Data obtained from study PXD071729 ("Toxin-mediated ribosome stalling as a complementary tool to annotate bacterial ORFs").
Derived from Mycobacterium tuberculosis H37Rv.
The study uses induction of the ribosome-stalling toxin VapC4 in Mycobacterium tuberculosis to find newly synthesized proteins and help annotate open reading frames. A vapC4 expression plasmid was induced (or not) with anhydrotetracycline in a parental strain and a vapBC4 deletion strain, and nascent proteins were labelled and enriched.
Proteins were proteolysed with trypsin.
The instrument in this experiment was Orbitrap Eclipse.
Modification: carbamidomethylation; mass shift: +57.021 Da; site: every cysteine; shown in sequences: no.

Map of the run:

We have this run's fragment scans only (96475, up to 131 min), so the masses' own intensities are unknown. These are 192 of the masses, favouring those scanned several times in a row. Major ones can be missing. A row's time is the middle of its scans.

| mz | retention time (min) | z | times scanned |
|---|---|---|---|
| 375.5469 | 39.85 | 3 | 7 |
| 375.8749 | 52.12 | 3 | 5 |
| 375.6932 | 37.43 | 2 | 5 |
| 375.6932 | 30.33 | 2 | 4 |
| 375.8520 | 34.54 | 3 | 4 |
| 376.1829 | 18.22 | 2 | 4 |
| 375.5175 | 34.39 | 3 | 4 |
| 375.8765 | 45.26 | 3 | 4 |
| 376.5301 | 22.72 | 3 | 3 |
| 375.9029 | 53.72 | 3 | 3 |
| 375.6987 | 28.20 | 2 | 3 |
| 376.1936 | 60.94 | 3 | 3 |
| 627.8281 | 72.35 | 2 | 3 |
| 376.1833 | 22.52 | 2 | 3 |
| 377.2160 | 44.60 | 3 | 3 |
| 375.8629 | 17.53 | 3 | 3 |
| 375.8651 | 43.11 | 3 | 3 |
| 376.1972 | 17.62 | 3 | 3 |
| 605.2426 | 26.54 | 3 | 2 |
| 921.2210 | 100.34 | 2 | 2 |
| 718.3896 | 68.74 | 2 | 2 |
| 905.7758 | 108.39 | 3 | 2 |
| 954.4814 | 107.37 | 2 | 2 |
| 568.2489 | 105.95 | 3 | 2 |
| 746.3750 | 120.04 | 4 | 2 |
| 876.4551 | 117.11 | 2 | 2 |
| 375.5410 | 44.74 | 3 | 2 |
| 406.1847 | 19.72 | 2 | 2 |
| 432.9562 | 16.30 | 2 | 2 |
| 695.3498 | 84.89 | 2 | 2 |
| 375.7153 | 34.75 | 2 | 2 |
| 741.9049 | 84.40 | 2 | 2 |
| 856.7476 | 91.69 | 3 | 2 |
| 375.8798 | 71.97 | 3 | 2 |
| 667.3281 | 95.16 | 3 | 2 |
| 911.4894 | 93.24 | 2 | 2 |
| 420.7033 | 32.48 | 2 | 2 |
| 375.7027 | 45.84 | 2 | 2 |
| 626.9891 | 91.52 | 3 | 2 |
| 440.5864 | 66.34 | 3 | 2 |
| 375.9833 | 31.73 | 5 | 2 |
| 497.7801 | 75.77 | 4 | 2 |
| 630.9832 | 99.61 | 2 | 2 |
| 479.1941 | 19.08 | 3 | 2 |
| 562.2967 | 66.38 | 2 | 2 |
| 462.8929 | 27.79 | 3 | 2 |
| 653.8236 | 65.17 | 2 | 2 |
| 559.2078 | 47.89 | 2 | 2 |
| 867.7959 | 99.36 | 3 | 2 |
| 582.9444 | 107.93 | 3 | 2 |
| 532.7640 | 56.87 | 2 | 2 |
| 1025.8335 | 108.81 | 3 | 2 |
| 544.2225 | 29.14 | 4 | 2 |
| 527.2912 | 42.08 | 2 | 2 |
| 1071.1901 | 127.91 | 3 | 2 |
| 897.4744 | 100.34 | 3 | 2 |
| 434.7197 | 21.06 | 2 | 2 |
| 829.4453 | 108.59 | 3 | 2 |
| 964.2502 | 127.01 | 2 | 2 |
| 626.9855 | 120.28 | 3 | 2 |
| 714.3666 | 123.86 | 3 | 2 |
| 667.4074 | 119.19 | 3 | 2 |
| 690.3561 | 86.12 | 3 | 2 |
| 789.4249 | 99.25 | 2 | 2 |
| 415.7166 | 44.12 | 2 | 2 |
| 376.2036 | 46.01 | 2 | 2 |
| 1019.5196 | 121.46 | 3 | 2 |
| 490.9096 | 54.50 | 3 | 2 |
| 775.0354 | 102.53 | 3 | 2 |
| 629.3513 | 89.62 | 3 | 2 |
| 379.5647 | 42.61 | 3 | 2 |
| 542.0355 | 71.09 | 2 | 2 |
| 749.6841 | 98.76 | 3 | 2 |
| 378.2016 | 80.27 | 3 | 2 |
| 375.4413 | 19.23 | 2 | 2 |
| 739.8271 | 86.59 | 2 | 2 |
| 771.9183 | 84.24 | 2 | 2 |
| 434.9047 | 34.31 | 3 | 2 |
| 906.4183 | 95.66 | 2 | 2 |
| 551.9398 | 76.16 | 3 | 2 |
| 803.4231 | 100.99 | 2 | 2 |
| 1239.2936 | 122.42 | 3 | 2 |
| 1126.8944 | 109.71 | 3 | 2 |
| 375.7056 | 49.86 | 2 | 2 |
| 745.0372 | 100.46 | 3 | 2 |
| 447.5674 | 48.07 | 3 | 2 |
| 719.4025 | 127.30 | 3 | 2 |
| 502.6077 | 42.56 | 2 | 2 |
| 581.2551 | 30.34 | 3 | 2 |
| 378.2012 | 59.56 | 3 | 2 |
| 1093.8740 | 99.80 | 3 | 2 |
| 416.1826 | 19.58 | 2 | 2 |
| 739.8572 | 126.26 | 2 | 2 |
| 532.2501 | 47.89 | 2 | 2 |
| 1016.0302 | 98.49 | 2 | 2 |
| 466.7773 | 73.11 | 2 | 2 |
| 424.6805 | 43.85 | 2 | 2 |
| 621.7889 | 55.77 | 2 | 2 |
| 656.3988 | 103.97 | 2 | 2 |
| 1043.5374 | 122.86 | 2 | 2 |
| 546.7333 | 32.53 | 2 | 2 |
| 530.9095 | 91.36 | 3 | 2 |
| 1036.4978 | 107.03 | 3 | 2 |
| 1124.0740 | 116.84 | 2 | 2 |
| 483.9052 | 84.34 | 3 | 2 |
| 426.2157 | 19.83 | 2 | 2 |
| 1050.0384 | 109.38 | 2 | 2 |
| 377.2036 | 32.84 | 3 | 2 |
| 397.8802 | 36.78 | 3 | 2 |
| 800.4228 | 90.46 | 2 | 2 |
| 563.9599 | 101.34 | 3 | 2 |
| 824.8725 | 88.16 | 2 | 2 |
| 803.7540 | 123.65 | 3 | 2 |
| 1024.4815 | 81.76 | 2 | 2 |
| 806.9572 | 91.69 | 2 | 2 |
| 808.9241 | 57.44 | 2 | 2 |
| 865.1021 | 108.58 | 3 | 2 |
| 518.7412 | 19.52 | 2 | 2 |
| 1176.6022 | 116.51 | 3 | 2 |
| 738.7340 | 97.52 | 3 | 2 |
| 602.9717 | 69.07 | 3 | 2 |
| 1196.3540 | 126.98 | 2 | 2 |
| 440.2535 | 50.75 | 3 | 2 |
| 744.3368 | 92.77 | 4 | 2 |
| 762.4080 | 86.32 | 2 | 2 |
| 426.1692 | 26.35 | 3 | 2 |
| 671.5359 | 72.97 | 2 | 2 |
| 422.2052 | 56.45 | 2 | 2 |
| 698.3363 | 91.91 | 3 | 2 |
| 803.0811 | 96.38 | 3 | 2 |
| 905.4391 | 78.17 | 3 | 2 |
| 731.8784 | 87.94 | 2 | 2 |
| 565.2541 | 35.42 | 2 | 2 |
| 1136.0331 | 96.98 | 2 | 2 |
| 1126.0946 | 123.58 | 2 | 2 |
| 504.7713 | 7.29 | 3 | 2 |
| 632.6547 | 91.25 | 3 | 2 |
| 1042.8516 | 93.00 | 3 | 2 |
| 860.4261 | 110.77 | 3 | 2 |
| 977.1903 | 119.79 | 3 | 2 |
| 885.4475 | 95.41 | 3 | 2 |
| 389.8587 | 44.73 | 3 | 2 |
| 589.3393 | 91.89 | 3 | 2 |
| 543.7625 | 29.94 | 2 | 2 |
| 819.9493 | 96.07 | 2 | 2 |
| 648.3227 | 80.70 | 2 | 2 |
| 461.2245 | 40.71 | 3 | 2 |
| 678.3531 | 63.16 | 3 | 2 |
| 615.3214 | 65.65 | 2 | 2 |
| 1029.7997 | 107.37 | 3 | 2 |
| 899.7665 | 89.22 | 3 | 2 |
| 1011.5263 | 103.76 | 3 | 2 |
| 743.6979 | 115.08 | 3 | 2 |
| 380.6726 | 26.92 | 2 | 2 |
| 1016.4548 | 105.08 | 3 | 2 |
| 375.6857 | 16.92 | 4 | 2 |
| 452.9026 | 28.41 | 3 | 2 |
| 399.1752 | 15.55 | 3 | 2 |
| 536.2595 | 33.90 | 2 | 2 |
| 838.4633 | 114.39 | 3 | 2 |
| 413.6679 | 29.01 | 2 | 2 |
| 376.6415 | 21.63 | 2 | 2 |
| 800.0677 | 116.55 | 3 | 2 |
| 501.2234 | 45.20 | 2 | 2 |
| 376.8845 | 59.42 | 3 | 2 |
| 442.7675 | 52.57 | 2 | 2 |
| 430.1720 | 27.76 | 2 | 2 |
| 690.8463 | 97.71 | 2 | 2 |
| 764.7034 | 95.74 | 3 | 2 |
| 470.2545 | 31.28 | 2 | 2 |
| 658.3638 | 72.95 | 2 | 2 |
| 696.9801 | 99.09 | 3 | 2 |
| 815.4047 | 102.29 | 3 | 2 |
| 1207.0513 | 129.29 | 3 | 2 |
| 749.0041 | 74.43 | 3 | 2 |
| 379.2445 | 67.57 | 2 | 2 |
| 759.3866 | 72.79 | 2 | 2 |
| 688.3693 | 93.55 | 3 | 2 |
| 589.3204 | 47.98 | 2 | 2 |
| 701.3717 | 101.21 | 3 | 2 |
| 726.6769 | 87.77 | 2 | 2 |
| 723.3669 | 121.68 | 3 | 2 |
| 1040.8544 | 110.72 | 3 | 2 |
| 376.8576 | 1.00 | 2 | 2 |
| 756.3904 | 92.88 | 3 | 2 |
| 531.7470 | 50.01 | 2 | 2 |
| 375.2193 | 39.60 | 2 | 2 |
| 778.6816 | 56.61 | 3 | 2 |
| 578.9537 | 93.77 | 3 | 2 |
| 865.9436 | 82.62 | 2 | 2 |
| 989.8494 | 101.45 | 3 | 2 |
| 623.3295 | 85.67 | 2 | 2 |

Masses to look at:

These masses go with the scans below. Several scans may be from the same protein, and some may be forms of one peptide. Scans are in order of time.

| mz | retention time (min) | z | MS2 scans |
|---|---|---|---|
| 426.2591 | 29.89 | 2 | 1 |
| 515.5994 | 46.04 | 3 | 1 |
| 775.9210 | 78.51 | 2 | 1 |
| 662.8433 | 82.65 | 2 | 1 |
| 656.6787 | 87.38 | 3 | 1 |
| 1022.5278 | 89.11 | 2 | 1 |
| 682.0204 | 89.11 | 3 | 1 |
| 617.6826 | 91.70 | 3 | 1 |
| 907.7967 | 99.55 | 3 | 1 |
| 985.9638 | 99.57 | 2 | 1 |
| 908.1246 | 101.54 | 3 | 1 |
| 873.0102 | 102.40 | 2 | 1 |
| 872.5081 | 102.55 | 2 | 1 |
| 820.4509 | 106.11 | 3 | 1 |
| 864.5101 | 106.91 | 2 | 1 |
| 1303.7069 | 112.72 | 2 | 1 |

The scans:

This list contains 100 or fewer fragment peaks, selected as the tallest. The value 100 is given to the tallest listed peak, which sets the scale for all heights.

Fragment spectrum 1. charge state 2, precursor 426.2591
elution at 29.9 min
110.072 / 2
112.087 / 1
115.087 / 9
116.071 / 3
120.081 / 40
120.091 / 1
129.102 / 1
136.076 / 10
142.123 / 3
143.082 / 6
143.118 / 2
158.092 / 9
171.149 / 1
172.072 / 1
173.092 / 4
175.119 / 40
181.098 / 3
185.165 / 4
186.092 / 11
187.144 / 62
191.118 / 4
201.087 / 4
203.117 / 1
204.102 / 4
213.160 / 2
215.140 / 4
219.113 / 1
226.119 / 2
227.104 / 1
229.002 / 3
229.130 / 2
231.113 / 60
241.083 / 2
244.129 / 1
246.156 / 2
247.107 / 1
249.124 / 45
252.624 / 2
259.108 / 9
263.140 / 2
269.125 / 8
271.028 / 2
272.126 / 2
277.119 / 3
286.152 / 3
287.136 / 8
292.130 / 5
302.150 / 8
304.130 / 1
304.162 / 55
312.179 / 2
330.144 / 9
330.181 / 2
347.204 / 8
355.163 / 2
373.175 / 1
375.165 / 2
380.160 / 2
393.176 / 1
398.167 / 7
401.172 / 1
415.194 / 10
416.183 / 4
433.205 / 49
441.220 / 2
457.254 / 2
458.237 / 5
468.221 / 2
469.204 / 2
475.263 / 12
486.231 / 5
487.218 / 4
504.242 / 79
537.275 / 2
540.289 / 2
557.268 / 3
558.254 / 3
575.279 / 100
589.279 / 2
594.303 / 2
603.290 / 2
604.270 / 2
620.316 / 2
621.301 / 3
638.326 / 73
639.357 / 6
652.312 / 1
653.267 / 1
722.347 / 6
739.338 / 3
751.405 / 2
Interpreted peaks: 175.12 -> y1; 312.18 -> y2; 441.22 -> y3; 540.29 -> y4; 639.36 -> y5; 213.16 -> b2; 158.09 -> y1-NH3; 185.17 -> a2; 110.07 -> immonium H; 112.09 -> immonium R-NH3
Top candidate: VIVVEHR [90%]
From: Possible resolvase (Rv0921, I6WZS4)
Looks chimeric with: EFAAEER/2 at m/z 426.20, with 277.12 -> b2; 304.16 -> y2; 433.21 -> y3; 504.24 -> y4; 575.28 -> y5; 722.35 -> y6

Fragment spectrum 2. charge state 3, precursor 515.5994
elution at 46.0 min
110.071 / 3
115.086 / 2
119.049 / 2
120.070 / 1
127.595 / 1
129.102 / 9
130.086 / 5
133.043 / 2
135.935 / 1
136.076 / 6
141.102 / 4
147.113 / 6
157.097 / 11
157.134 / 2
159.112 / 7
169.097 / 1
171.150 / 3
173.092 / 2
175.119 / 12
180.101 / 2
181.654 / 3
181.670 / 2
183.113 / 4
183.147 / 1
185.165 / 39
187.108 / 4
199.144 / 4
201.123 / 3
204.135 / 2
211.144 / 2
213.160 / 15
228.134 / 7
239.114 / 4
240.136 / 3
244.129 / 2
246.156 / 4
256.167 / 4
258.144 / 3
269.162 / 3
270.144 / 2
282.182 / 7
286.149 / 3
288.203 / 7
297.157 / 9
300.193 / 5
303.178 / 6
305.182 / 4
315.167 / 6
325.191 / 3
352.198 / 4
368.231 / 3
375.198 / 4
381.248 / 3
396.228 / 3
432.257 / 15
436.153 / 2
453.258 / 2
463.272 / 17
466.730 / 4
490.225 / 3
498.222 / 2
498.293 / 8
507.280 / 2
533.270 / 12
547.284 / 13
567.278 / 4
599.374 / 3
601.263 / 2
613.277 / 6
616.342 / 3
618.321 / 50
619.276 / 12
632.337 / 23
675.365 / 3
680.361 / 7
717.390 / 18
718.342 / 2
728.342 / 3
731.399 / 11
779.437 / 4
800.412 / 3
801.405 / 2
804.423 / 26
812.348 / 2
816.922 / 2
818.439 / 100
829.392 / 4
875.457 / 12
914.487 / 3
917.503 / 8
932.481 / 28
Interpreted peaks: none
Top candidate: unidentified
Part of the spectrum fits: VGASVADGLSR/2 at m/z 516.28, with 157.10 -> b2; 175.12 -> y1; 228.13 -> b3; 315.17 -> b4; 432.26 -> y4; 547.28 -> y5; 618.32 -> y6; 717.39 -> y7; 804.42 -> y8; 875.46 -> y9; 932.48 -> y10

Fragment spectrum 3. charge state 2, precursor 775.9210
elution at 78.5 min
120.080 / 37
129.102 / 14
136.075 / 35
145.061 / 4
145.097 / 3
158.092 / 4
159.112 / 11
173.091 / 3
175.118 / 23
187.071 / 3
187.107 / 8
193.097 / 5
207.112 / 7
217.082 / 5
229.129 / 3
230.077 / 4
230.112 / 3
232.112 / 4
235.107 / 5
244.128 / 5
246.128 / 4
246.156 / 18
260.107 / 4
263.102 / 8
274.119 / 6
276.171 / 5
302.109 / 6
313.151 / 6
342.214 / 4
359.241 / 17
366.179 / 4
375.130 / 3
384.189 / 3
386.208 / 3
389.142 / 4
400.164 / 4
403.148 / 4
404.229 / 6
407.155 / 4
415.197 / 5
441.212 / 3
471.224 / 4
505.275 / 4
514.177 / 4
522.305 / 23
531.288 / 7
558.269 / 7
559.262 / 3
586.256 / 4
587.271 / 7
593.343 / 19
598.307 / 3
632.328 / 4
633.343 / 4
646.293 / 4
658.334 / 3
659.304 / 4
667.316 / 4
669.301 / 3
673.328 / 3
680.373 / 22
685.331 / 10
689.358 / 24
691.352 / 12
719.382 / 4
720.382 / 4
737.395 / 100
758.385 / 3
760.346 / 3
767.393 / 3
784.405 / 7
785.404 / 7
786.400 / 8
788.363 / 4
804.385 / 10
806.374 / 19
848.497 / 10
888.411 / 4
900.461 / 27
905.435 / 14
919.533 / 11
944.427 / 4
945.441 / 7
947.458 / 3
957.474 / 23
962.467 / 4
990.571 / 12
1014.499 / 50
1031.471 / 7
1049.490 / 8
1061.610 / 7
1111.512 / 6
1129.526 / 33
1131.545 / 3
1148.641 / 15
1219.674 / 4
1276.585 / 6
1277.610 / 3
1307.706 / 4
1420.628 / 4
Interpreted peaks: 175.12 -> y1; 246.16 -> y2; 522.31 -> y4; 848.50 -> y8; 919.53 -> y9; 990.57 -> y10; 1061.61 -> y11; 1148.64 -> y12; 1219.67 -> y13; 173.09 -> b2; 244.13 -> b3; 158.09 -> y1-NH3; 229.13 -> y2-NH3; 505.28 -> y4-NH3; 680.37 -> y15-H2O 2+; 313.15 -> b4-H2O; 384.19 -> b5-H2O; 145.10 -> a2; 230.11 -> int AAS; 136.08 -> immonium Y
Top candidate: TAASASAAAAGVVLYAR isolated at M+1 [95%]
From: Possible resolvase (Rv0921, I6WZS4)

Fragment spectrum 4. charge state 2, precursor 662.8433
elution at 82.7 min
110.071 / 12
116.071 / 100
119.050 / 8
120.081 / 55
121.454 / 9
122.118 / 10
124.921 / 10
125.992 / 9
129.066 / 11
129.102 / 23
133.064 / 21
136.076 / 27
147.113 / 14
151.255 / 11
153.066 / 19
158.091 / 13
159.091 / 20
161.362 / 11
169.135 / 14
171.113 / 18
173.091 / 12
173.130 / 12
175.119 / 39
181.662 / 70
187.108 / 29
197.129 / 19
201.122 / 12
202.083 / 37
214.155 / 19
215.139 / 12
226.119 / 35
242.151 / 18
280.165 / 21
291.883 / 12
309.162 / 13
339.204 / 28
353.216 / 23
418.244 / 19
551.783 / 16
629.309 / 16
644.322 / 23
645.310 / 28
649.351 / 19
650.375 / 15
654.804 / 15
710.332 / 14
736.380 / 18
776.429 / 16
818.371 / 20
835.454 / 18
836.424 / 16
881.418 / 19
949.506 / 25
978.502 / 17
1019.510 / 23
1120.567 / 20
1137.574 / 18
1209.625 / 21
Interpreted peaks: 116.07 -> y1; 187.11 -> y2; 171.11 -> b2; 649.35 -> b6; 736.38 -> b7; 835.45 -> b8; 1137.57 -> b12; 202.08 -> int GGS; 110.07 -> immonium H
Top candidate: LGLPHMSVGGSTAP isolated at M+1 [99%]
From: Conserved protein (Rv2991, O53240)

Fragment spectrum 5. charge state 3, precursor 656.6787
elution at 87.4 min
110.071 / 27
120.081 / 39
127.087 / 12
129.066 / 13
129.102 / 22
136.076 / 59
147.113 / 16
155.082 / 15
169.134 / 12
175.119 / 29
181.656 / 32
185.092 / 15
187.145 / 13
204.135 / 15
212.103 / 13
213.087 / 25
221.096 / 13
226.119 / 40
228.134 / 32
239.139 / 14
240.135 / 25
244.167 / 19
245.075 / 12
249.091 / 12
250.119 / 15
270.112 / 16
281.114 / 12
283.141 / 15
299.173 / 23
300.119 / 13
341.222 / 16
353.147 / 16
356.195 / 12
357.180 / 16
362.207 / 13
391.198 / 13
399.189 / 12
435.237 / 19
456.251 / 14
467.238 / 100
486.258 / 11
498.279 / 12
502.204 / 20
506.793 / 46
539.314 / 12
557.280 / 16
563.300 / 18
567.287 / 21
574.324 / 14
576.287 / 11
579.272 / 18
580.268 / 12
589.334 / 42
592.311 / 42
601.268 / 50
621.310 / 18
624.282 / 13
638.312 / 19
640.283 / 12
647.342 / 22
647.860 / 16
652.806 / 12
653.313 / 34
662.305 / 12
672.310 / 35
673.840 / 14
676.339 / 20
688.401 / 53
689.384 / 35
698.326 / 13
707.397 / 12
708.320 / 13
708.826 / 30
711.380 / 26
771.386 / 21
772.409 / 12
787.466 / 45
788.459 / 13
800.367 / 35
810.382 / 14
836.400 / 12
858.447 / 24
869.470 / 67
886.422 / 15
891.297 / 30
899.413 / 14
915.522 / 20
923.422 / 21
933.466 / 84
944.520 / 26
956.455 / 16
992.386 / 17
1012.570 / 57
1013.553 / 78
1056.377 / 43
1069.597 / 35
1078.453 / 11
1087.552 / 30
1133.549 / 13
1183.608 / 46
Interpreted peaks: 147.11 -> y1; 362.21 -> y3; 589.33 -> y5; 688.40 -> y6; 787.47 -> y7; 915.52 -> y8; 1012.57 -> y9; 506.79 -> y9 2+; 1069.60 -> y10; 213.09 -> b2; 300.12 -> b3; 502.20 -> b5; 601.27 -> b6; 672.31 -> b7; 800.37 -> b8; 899.41 -> b9; 956.46 -> b10; 129.10 -> y1-H2O; 498.28 -> y9-NH3 2+; 869.47 -> y17-H2O 2+; 353.15 -> b4-H2O; 185.09 -> a2; 283.14 -> int GPQ; 299.17 -> int VAQ; 356.20 -> int AQVG
Top candidate: DPSAMVAQVGPQVVNINTK [99%]
From: Serine protease, putative (MT0133, L7N4F0)

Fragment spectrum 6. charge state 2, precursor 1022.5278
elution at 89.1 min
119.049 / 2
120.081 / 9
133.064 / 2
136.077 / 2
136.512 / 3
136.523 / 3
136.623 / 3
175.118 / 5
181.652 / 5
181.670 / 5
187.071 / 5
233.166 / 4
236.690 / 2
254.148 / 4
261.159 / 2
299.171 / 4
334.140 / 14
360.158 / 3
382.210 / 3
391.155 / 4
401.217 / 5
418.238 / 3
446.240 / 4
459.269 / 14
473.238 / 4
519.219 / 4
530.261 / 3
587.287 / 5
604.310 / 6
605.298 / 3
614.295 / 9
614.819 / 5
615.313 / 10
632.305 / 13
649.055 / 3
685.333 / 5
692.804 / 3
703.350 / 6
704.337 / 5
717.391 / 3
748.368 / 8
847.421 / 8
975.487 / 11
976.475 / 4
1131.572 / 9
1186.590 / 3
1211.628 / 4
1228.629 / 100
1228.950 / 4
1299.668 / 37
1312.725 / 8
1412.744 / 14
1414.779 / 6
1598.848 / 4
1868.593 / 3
Interpreted peaks: 175.12 -> y1; 459.27 -> y5; 748.37 -> y8; 847.42 -> y9; 975.49 -> y10; 1131.57 -> y12; 1228.63 -> y13; 614.82 -> y13 2+; 1299.67 -> y14; 1412.74 -> y15; 187.07 -> b2; 334.14 -> b3; 632.31 -> b7; 614.30 -> b7-H2O; 604.31 -> a7; 233.17 -> int FL-CO; 254.15 -> int PGV; 261.16 -> int FL; 299.17 -> int LGGA; 382.21 -> int PGVQ; 120.08 -> immonium F
Top candidate: GEFLGGAIAPGVQVSSDAAAAR [99%]
From: Type III pantothenate kinase (coaX, P9WPA1)

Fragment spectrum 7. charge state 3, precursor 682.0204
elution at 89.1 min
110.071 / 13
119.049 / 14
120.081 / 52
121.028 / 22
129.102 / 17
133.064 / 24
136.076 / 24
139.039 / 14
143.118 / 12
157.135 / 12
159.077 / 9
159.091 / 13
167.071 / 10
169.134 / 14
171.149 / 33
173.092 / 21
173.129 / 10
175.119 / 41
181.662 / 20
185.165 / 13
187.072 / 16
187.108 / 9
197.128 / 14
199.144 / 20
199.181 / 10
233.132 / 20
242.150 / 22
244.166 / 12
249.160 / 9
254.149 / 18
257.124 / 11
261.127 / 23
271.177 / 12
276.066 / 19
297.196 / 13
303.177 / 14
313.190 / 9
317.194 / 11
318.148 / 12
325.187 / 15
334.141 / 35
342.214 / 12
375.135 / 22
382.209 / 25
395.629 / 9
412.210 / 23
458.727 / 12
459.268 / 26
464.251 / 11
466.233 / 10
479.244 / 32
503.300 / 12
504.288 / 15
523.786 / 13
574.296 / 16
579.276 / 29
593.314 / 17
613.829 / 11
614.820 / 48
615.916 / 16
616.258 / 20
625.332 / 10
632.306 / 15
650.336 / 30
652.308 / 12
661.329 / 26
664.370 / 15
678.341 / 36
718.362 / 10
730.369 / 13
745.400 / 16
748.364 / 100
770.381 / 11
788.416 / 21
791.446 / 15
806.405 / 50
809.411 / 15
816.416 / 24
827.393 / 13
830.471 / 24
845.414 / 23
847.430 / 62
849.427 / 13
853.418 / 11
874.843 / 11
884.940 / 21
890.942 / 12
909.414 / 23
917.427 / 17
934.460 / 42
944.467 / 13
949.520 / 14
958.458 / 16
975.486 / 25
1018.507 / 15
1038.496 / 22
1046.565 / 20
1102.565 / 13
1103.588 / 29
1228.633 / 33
Same neutral mass as scan 6, in a different charge state and at about the same time. Recurring here: scan 6's b7, y1, y5, y8, y9, y10, y13 and y13 2+.
Interpreted peaks: 175.12 -> y1; 317.19 -> y3; 459.27 -> y5; 574.30 -> y6; 661.33 -> y7; 748.36 -> y8; 847.43 -> y9; 975.49 -> y10; 1228.63 -> y13; 614.82 -> y13 2+; 650.34 -> y14 2+; 187.07 -> b2; 334.14 -> b3; 632.31 -> b7; 958.46 -> y10-NH3; 479.24 -> y10-H2O 2+; 159.08 -> a2; 242.15 -> int GAI; 254.15 -> int PGV; 313.19 -> int GAIA; 325.19 -> int APGV; 382.21 -> int PGVQ; 120.08 -> immonium F
Top candidate: GEFLGGAIAPGVQVSSDAAAAR [99%]
From: Type III pantothenate kinase (coaX, P9WPA1)

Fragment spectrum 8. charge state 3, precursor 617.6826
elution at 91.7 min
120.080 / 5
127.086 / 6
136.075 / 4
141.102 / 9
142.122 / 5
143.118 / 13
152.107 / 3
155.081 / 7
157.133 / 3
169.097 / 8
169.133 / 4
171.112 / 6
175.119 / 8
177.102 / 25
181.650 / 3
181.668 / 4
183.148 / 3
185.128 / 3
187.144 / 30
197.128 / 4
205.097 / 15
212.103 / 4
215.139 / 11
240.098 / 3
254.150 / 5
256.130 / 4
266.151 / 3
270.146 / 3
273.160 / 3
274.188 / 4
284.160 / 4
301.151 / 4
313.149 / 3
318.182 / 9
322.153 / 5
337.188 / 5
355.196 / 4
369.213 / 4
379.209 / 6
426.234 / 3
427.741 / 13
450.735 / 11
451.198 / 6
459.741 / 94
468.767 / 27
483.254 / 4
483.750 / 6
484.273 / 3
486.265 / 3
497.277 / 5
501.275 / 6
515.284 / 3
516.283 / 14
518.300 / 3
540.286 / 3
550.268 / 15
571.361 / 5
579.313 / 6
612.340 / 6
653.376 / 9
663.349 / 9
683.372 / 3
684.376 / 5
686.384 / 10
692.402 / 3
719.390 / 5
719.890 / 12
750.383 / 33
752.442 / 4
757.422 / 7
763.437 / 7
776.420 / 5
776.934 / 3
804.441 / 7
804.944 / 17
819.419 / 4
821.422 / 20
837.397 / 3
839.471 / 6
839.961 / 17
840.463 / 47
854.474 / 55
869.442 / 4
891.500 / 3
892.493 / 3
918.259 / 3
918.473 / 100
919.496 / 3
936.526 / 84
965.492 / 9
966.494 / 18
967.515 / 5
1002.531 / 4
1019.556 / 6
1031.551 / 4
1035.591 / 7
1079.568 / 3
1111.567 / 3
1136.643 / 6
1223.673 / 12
Interpreted peaks: 175.12 -> y1; 274.19 -> y2; 540.29 -> y4; 653.38 -> y5; 752.44 -> y6; 839.47 -> y7; 936.53 -> y8; 468.77 -> y8 2+; 1035.59 -> y9; 518.30 -> y9 2+; 1136.64 -> y10; 1223.67 -> y11; 612.34 -> y11 2+; 215.14 -> b2; 515.28 -> b6; 318.18 -> y5-H2O 2+; 919.50 -> y8-NH3; 197.13 -> b2-H2O; 254.15 -> b3-H2O; 355.20 -> b4-H2O; 426.23 -> b5-H2O; 187.14 -> a2; 266.15 -> int VPS-H2O; 284.16 -> int VPS; 301.15 -> int GTAA
Top candidate: LTGTAALSTVPSVLHEVR [99%]
From: Type III pantothenate kinase (coaX, P9WPA1)
Looks chimeric with: GFLPASLVEM[+15.9949]R/2 at m/z 618.33, with 205.10 -> b2; 322.15 -> y2; 451.20 -> y3; 550.27 -> y4; 663.35 -> y5; 686.38 -> b7; 750.38 -> y6; 821.42 -> y7; 918.47 -> y8; 1031.55 -> y9

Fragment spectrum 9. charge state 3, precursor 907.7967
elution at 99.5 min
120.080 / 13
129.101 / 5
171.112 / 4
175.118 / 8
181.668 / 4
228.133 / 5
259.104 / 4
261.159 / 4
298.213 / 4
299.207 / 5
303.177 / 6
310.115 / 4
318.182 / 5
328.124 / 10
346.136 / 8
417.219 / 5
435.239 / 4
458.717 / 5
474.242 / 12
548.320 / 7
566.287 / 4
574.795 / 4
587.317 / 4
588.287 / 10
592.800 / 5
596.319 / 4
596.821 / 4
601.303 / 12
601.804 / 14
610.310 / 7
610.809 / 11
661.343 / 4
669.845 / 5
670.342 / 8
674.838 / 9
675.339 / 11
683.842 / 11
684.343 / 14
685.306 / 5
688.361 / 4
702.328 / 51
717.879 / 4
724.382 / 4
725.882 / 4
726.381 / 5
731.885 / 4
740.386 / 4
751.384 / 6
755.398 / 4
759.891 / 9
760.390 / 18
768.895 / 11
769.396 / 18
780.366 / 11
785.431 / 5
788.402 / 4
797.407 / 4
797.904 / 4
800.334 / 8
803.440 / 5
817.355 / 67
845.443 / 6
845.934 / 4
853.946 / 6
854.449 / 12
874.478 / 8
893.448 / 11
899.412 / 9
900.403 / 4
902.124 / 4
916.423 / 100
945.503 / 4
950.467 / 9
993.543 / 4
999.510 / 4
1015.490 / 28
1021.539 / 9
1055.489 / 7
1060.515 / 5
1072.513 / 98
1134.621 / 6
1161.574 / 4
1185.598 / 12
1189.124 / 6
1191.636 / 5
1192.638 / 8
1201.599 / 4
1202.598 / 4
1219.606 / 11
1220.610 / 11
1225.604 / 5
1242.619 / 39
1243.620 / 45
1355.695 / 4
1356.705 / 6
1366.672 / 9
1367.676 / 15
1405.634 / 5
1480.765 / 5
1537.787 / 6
Interpreted peaks: 175.12 -> y1; 303.18 -> y3; 417.22 -> y4; 474.24 -> y5; 588.29 -> y6; 702.33 -> y7; 817.36 -> y8; 916.42 -> y9; 458.72 -> y9 2+; 1015.49 -> y10; 1072.51 -> y11; 1185.60 -> y12; 1242.62 -> y13; 1355.70 -> y14; 259.10 -> b4; 346.14 -> b5; 780.37 -> b9; 893.45 -> b10; 950.47 -> b11; 574.80 -> b13 2+; 1219.61 -> b14; 610.31 -> b14 2+; 1366.67 -> b15; 683.84 -> b15 2+; 740.39 -> b16 2+; 768.90 -> b17 2+; 853.95 -> b19 2+; 685.31 -> y7-NH3; 800.33 -> y8-NH3; 1055.49 -> y11-NH3; 1225.60 -> y13-NH3; 669.85 -> y14-NH3 2+; 328.12 -> b5-H2O; 1201.60 -> b14-H2O; 601.30 -> b14-H2O 2+; 674.84 -> b15-H2O 2+; 759.89 -> b17-H2O 2+; 902.12 -> parent-NH3 3+; 171.11 -> int IG; 228.13 -> int GLG; 261.16 -> int FL; 318.18 -> int FLG; 548.32 -> int PTVHI; 587.32 -> int PTAFLG; 120.08 -> immonium F; 601.80 -> b14-H2O 2+ 13C; 670.34 -> y14-NH3 2+ 13C; 675.34 -> b15-H2O 2+ 13C; 684.34 -> b15 2+ 13C; 769.40 -> b17 2+ 13C; 1202.60 -> b14-H2O 13C; 1220.61 -> b14 13C; 1243.62 -> y13 13C; 1356.71 -> y14 13C; 1367.68 -> b15 13C
Top candidate: SGGGSPTVHIGPTAFLGLGVVDNNGNGAR [99%]
From: Serine protease, putative (MT0133, L7N4F0)
Looks chimeric with: IAILDETDSGLDVDALR/2 at m/z 908.47, with 298.21 -> b3; 688.36 -> y6; 945.50 -> y9; 1161.57 -> y11

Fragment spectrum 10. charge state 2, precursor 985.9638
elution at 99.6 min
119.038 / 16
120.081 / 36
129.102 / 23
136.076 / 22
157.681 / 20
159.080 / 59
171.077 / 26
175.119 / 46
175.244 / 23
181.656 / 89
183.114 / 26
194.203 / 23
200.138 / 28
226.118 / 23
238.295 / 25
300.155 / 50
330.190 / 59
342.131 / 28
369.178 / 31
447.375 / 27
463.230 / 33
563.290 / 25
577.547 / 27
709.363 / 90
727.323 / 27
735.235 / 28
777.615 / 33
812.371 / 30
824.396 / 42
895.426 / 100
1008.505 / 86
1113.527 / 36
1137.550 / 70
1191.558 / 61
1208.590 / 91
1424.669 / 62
Interpreted peaks: 175.12 -> y1; 463.23 -> y4; 709.36 -> y6; 824.40 -> y7; 895.43 -> y8; 1008.51 -> y9; 1137.55 -> y10; 1208.59 -> y11; 1424.67 -> y13; 300.16 -> b3; 1191.56 -> y11-NH3; 120.08 -> immonium F
Top candidate: ADIVM[+15.9949]SEAEIADFVNSSR isolated at M+1 [99%]
From: Conserved protein (Rv2991, O53240)

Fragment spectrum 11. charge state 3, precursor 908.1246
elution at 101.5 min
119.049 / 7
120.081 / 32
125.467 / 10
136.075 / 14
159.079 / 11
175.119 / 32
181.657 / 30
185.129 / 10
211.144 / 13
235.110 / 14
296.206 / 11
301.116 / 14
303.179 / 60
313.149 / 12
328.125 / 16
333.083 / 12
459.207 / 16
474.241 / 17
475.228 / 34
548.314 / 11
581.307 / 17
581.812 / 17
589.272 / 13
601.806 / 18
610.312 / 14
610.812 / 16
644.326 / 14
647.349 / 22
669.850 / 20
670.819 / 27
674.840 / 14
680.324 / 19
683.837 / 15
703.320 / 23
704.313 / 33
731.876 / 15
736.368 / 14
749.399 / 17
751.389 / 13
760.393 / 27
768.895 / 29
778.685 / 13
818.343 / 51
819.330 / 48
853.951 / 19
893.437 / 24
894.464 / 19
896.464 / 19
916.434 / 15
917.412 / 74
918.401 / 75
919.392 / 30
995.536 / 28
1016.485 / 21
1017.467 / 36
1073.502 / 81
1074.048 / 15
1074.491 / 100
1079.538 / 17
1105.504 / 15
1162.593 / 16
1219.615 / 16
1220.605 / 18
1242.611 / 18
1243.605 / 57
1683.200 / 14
Against scan 9, this peptide measures about 0.98 Da heavier. The peaks in common include scan 9's b10, b14, b14 2+, b15 2+, b17 2+, b19 2+, y1 and y3. Moved by the same mass: that scan's y5 to 475.23, y6 to 589.27, y7 to 703.32, y8 to 818.34, y9 to 917.41.
Interpreted peaks: 175.12 -> y1; 303.18 -> y3; 475.23 -> y5; 589.27 -> y6; 703.32 -> y7; 818.34 -> y8; 917.41 -> y9; 459.21 -> y9 2+; 1016.49 -> y10; 1073.50 -> y11; 1243.61 -> y13; 893.44 -> b10; 1219.62 -> b14; 610.31 -> b14 2+; 683.84 -> b15 2+; 768.90 -> b17 2+; 853.95 -> b19 2+; 669.85 -> y14-H2O 2+; 328.13 -> b5-H2O; 674.84 -> b15-H2O 2+; 894.46 -> b20-H2O 2+; 301.12 -> int GN[+0.9840]GA; 120.08 -> immonium F; 610.81 -> b14 2+ 13C
Top candidate: SGGGSPTVHIGPTAFLGLGVVDNNGN[+0.9840]GAR [85%]; alternatively SGGGSPTVHIGPTAFLGLGVVDNN[+0.9840]GNGAR [15%]
The fragments leave the site open.
From: Serine protease, putative (MT0133, L7N4F0)

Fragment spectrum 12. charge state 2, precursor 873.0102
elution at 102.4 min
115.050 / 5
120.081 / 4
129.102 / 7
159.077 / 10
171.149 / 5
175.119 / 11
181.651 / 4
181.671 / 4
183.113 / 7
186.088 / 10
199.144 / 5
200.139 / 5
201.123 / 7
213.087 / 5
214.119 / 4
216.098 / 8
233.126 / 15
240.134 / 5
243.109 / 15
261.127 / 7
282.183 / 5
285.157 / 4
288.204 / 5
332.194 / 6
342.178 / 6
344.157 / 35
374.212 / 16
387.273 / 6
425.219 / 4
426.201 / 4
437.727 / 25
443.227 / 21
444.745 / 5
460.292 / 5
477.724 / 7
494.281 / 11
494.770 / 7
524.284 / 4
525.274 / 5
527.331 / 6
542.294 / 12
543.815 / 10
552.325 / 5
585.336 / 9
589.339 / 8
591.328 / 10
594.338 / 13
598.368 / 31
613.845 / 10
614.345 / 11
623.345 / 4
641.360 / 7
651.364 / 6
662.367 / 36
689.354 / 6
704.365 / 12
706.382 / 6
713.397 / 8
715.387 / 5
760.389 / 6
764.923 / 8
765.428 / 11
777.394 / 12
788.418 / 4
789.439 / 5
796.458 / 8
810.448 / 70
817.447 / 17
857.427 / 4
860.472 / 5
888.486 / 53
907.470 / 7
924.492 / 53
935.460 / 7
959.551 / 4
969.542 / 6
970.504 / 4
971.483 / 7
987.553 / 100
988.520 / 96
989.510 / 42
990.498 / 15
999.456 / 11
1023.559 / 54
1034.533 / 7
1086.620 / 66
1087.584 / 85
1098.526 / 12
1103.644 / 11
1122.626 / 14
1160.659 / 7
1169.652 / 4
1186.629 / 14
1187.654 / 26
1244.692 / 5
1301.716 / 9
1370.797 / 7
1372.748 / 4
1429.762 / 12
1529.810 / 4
Interpreted peaks: none
Top candidate: no peptide assigned

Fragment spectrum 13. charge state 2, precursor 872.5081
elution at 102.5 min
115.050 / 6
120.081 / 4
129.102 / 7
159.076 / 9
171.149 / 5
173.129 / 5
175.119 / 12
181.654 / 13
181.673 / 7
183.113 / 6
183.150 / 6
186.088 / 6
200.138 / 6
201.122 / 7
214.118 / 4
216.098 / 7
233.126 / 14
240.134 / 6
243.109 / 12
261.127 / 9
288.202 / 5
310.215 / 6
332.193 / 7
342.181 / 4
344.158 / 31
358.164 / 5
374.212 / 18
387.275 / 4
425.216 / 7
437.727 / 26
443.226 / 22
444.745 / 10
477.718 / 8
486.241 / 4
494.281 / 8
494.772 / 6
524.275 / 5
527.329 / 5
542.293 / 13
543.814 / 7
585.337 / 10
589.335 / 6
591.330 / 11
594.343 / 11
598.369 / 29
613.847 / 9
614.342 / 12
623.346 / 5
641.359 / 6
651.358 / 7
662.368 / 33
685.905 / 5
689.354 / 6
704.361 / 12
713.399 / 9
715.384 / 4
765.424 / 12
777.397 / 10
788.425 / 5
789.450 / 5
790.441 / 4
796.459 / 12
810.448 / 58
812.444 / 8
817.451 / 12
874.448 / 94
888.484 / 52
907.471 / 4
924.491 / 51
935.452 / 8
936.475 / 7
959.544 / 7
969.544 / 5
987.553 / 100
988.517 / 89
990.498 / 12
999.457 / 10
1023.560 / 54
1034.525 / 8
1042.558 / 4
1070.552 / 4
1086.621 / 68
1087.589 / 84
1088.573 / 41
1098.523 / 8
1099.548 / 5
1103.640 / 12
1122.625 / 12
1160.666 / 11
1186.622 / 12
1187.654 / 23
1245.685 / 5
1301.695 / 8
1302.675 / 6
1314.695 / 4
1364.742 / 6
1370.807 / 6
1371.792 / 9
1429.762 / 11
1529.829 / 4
Interpreted peaks: 796.46 -> y8; 1103.64 -> y11; 1160.67 -> y12; 1370.81 -> y14; 685.91 -> y14 2+; 261.13 -> b2; 374.21 -> b3; 641.36 -> b6; 129.10 -> y1-H2O; 201.12 -> y2-NH3; 1086.62 -> y11-NH3; 543.81 -> y11-NH3 2+; 310.22 -> b3-CH4SO; 817.45 -> b8-H2O
Top candidate: M[+15.9949]LLPLGPPLPPDAVVAK [90%]
From: Uncharacterized protein (Rv2348c, P95244)
Looks chimeric with: KAFLEDLAVVTGGQVVNPDAGM[+15.9949]VLR/3 at m/z 872.47, with 175.12 -> y1; 200.14 -> b2; 288.20 -> y2; 589.34 -> b5; 591.33 -> y5; 662.37 -> y6; 704.36 -> b6; 777.40 -> y7; 874.45 -> y8; 888.48 -> b8; 987.55 -> b9; 1186.62 -> y11; 1429.76 -> b14

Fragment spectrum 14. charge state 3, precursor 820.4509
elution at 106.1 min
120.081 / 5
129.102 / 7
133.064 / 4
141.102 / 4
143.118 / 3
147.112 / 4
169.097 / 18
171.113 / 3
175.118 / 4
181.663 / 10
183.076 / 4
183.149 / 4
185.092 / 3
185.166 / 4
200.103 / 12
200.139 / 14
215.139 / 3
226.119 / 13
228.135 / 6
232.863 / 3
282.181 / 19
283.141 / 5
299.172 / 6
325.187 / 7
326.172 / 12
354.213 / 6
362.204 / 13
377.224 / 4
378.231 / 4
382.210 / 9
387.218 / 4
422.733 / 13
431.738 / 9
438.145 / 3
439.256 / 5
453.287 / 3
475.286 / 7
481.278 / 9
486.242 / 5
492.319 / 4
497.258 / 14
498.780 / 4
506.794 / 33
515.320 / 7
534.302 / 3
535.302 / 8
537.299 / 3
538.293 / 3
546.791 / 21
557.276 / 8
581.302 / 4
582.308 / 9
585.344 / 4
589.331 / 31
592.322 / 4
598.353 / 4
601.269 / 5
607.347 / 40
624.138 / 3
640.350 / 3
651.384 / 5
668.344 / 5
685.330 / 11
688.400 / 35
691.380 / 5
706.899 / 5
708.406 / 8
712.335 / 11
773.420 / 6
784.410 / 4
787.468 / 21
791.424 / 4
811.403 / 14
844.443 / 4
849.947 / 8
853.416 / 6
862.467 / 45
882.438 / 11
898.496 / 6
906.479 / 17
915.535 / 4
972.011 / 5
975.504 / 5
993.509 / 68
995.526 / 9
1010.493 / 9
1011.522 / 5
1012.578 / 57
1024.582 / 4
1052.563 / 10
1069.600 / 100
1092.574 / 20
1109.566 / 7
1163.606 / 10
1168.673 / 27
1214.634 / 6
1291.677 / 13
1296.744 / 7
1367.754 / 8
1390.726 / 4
Against scan 5, this peptide measures about 491.32 Da heavier. Shared peaks include scan 5's y3, y5, y6, y7, y8, y9, y9 2+ and y10. Shifted by that mass: scan 5's b3 to 791.42 (b8 here), b5 to 993.51 (b10 here), b6 to 1092.57 (b11 here), b7 to 1163.61 (b12 here), b8 to 1291.68 (b13 here).
Interpreted peaks: 147.11 -> y1; 362.20 -> y3; 475.29 -> y4; 589.33 -> y5; 688.40 -> y6; 787.47 -> y7; 915.54 -> y8; 1012.58 -> y9; 506.79 -> y9 2+; 1069.60 -> y10; 535.30 -> y10 2+; 1168.67 -> y11; 1296.74 -> y12; 1367.75 -> y13; 169.10 -> b2; 282.18 -> b3; 492.32 -> b5; 607.35 -> b6; 791.42 -> b8; 862.47 -> b9; 993.51 -> b10; 1092.57 -> b11; 1163.61 -> b12; 1291.68 -> b13; 1390.73 -> b14; 129.10 -> y1-H2O; 898.50 -> y8-NH3; 1052.56 -> y10-NH3; 640.35 -> y12-NH3 2+; 773.42 -> b8-H2O; 844.44 -> b9-H2O; 975.50 -> b10-H2O; 141.10 -> a2; 143.12 -> int VA-CO; 171.11 -> int VA; 185.09 -> int PS; 200.10 -> int AQ; 200.14 -> int QV-CO; 226.12 -> int PQ; 228.14 -> int QV; 283.14 -> int GPQ; 299.17 -> int VAQ; 325.19 -> int PQV; 326.17 -> int PLD; 382.21 -> int QVGP; 439.26 -> int LPLD; 486.24 -> int PSAMV; 557.28 -> int PSAMVA; 651.38 -> int PQVVNI
Top candidate: PALPLDPSAMVAQVGPQVVNINTK [99%]
From: Serine protease, putative (MT0133, L7N4F0)

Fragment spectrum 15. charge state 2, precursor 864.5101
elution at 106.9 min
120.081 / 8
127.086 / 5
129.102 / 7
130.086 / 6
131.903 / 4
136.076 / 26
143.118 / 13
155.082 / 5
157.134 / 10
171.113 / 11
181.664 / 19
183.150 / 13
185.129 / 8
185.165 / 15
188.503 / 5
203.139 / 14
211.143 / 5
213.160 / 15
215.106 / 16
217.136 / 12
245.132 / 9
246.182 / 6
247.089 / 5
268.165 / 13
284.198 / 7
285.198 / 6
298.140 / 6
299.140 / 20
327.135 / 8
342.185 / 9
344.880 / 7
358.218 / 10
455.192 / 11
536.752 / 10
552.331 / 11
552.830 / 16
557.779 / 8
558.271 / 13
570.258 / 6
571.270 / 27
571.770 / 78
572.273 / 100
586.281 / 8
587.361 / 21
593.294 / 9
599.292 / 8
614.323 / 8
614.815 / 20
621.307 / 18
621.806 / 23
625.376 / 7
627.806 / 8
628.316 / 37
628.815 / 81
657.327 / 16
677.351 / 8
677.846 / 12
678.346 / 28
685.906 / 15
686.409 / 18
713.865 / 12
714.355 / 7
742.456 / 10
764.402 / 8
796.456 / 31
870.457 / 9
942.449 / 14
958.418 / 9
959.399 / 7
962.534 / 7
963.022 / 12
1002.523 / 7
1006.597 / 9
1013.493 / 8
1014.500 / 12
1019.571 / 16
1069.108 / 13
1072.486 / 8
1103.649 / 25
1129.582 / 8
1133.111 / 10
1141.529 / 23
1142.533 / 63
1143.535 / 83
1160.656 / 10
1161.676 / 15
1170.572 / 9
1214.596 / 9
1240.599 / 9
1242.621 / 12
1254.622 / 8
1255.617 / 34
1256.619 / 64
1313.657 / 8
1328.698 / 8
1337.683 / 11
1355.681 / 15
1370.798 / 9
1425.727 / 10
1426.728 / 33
Compared with scan 13, this peptide measures about 16.00 Da lighter. Recurring here: scan 13's y8, y11, y12, y14 and y14 2+. Moved by the same mass: scan 13's b2 to 245.13, b3 to 358.22, b6 to 625.38.
Interpreted peaks: 796.46 -> y8; 1006.60 -> y10; 1103.65 -> y11; 552.33 -> y11 2+; 1160.66 -> y12; 1370.80 -> y14; 685.91 -> y14 2+; 742.46 -> y15 2+; 245.13 -> b2; 358.22 -> b3; 625.38 -> b6; 129.10 -> y1-H2O; 130.09 -> y1-NH3; 217.14 -> a2; 686.41 -> y14 2+ 13C
Top candidate: MLLPLGPPLPPDAVVAK [90%]
From: Uncharacterized protein (Rv2348c, P95244)

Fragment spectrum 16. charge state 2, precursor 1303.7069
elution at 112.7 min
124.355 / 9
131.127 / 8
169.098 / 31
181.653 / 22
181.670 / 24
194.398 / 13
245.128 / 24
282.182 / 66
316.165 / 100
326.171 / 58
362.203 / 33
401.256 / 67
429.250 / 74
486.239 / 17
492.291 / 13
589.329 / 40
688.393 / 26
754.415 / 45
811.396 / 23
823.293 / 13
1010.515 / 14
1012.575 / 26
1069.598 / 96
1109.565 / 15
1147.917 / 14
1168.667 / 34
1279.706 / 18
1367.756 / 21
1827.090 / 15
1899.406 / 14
Compared with scan 14, this peptide measures about 147.07 Da heavier. Shared peaks include scan 14's y3, y5, y6, y9, y10, y11 and y13. Moved by the same mass: that scan's b2 to 316.17 (b3 here), b3 to 429.25 (b4 here), b6 to 754.42 (b7 here).
Interpreted peaks: 362.20 -> y3; 589.33 -> y5; 688.39 -> y6; 1012.58 -> y9; 1069.60 -> y10; 1168.67 -> y11; 1367.76 -> y13; 245.13 -> b2; 316.17 -> b3; 429.25 -> b4; 754.42 -> b7; 1279.71 -> y12-NH3; 401.26 -> a4; 169.10 -> int PA; 282.18 -> int PAL; 326.17 -> int PLD; 486.24 -> int PSAMV
Top candidate: FPALPLDPSAMVAQVGPQVVNINTK [90%]
From: Serine protease, putative (MT0133, L7N4F0)

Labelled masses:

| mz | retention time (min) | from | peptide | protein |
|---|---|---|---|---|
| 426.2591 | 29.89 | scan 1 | VIVVEHR | Possible resolvase (I6WZS4) |
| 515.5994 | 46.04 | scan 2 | unknown | - |
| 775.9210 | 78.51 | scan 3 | TAASASAAAAGVVLYAR isolated at M+1 | Possible resolvase (I6WZS4) |
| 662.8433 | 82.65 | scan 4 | LGLPHMSVGGSTAP isolated at M+1 | Conserved protein (O53240) |
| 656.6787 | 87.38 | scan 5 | DPSAMVAQVGPQVVNINTK | Serine protease, putative (L7N4F0) |
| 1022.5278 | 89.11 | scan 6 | GEFLGGAIAPGVQVSSDAAAAR | coaX |
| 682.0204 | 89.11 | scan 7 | GEFLGGAIAPGVQVSSDAAAAR | coaX |
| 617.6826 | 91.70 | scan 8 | LTGTAALSTVPSVLHEVR | coaX |
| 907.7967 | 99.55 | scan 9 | SGGGSPTVHIGPTAFLGLGVVDNNGNGAR | Serine protease, putative (L7N4F0) |
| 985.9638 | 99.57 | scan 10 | ADIVM[+15.9949]SEAEIADFVNSSR isolated at M+1 | Conserved protein (O53240) |
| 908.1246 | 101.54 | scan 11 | SGGGSPTVHIGPTAFLGLGVVDNNGN[+0.9840]GAR (site uncertain) | Serine protease, putative (L7N4F0) |
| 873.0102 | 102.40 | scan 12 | unknown | - |
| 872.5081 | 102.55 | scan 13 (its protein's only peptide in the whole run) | M[+15.9949]LLPLGPPLPPDAVVAK | Uncharacterized protein (P95244) (rests on one peptide) |
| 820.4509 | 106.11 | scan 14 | PALPLDPSAMVAQVGPQVVNINTK | Serine protease, putative (L7N4F0) |
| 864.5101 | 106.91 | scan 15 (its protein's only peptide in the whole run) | MLLPLGPPLPPDAVVAK | Uncharacterized protein (P95244) (rests on one peptide) |
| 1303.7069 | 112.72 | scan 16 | FPALPLDPSAMVAQVGPQVVNINTK | Serine protease, putative (L7N4F0) |

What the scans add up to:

- Scans 1 and 3: 2 peptides of Possible resolvase (Rv0921, I6WZS4). These scans cover residues 41-57 and 114-120 of its 193 residues.
- Scans 4 and 10: 2 peptides of Conserved protein (Rv2991, O53240). These scans cover residues 7-24 and 150-163 of its 163 residues.
- Scans 5, 9, 11, 14 and 16: 4 peptides of Serine protease, putative (MT0133, L7N4F0). These scans cover residues 45-69 and 255-283 of its 355 residues.
- Scans 6, 7 and 8: 2 peptides of Type III pantothenate kinase (coaX, P9WPA1). These scans cover residues 58-75 and 145-166 of its 272 residues.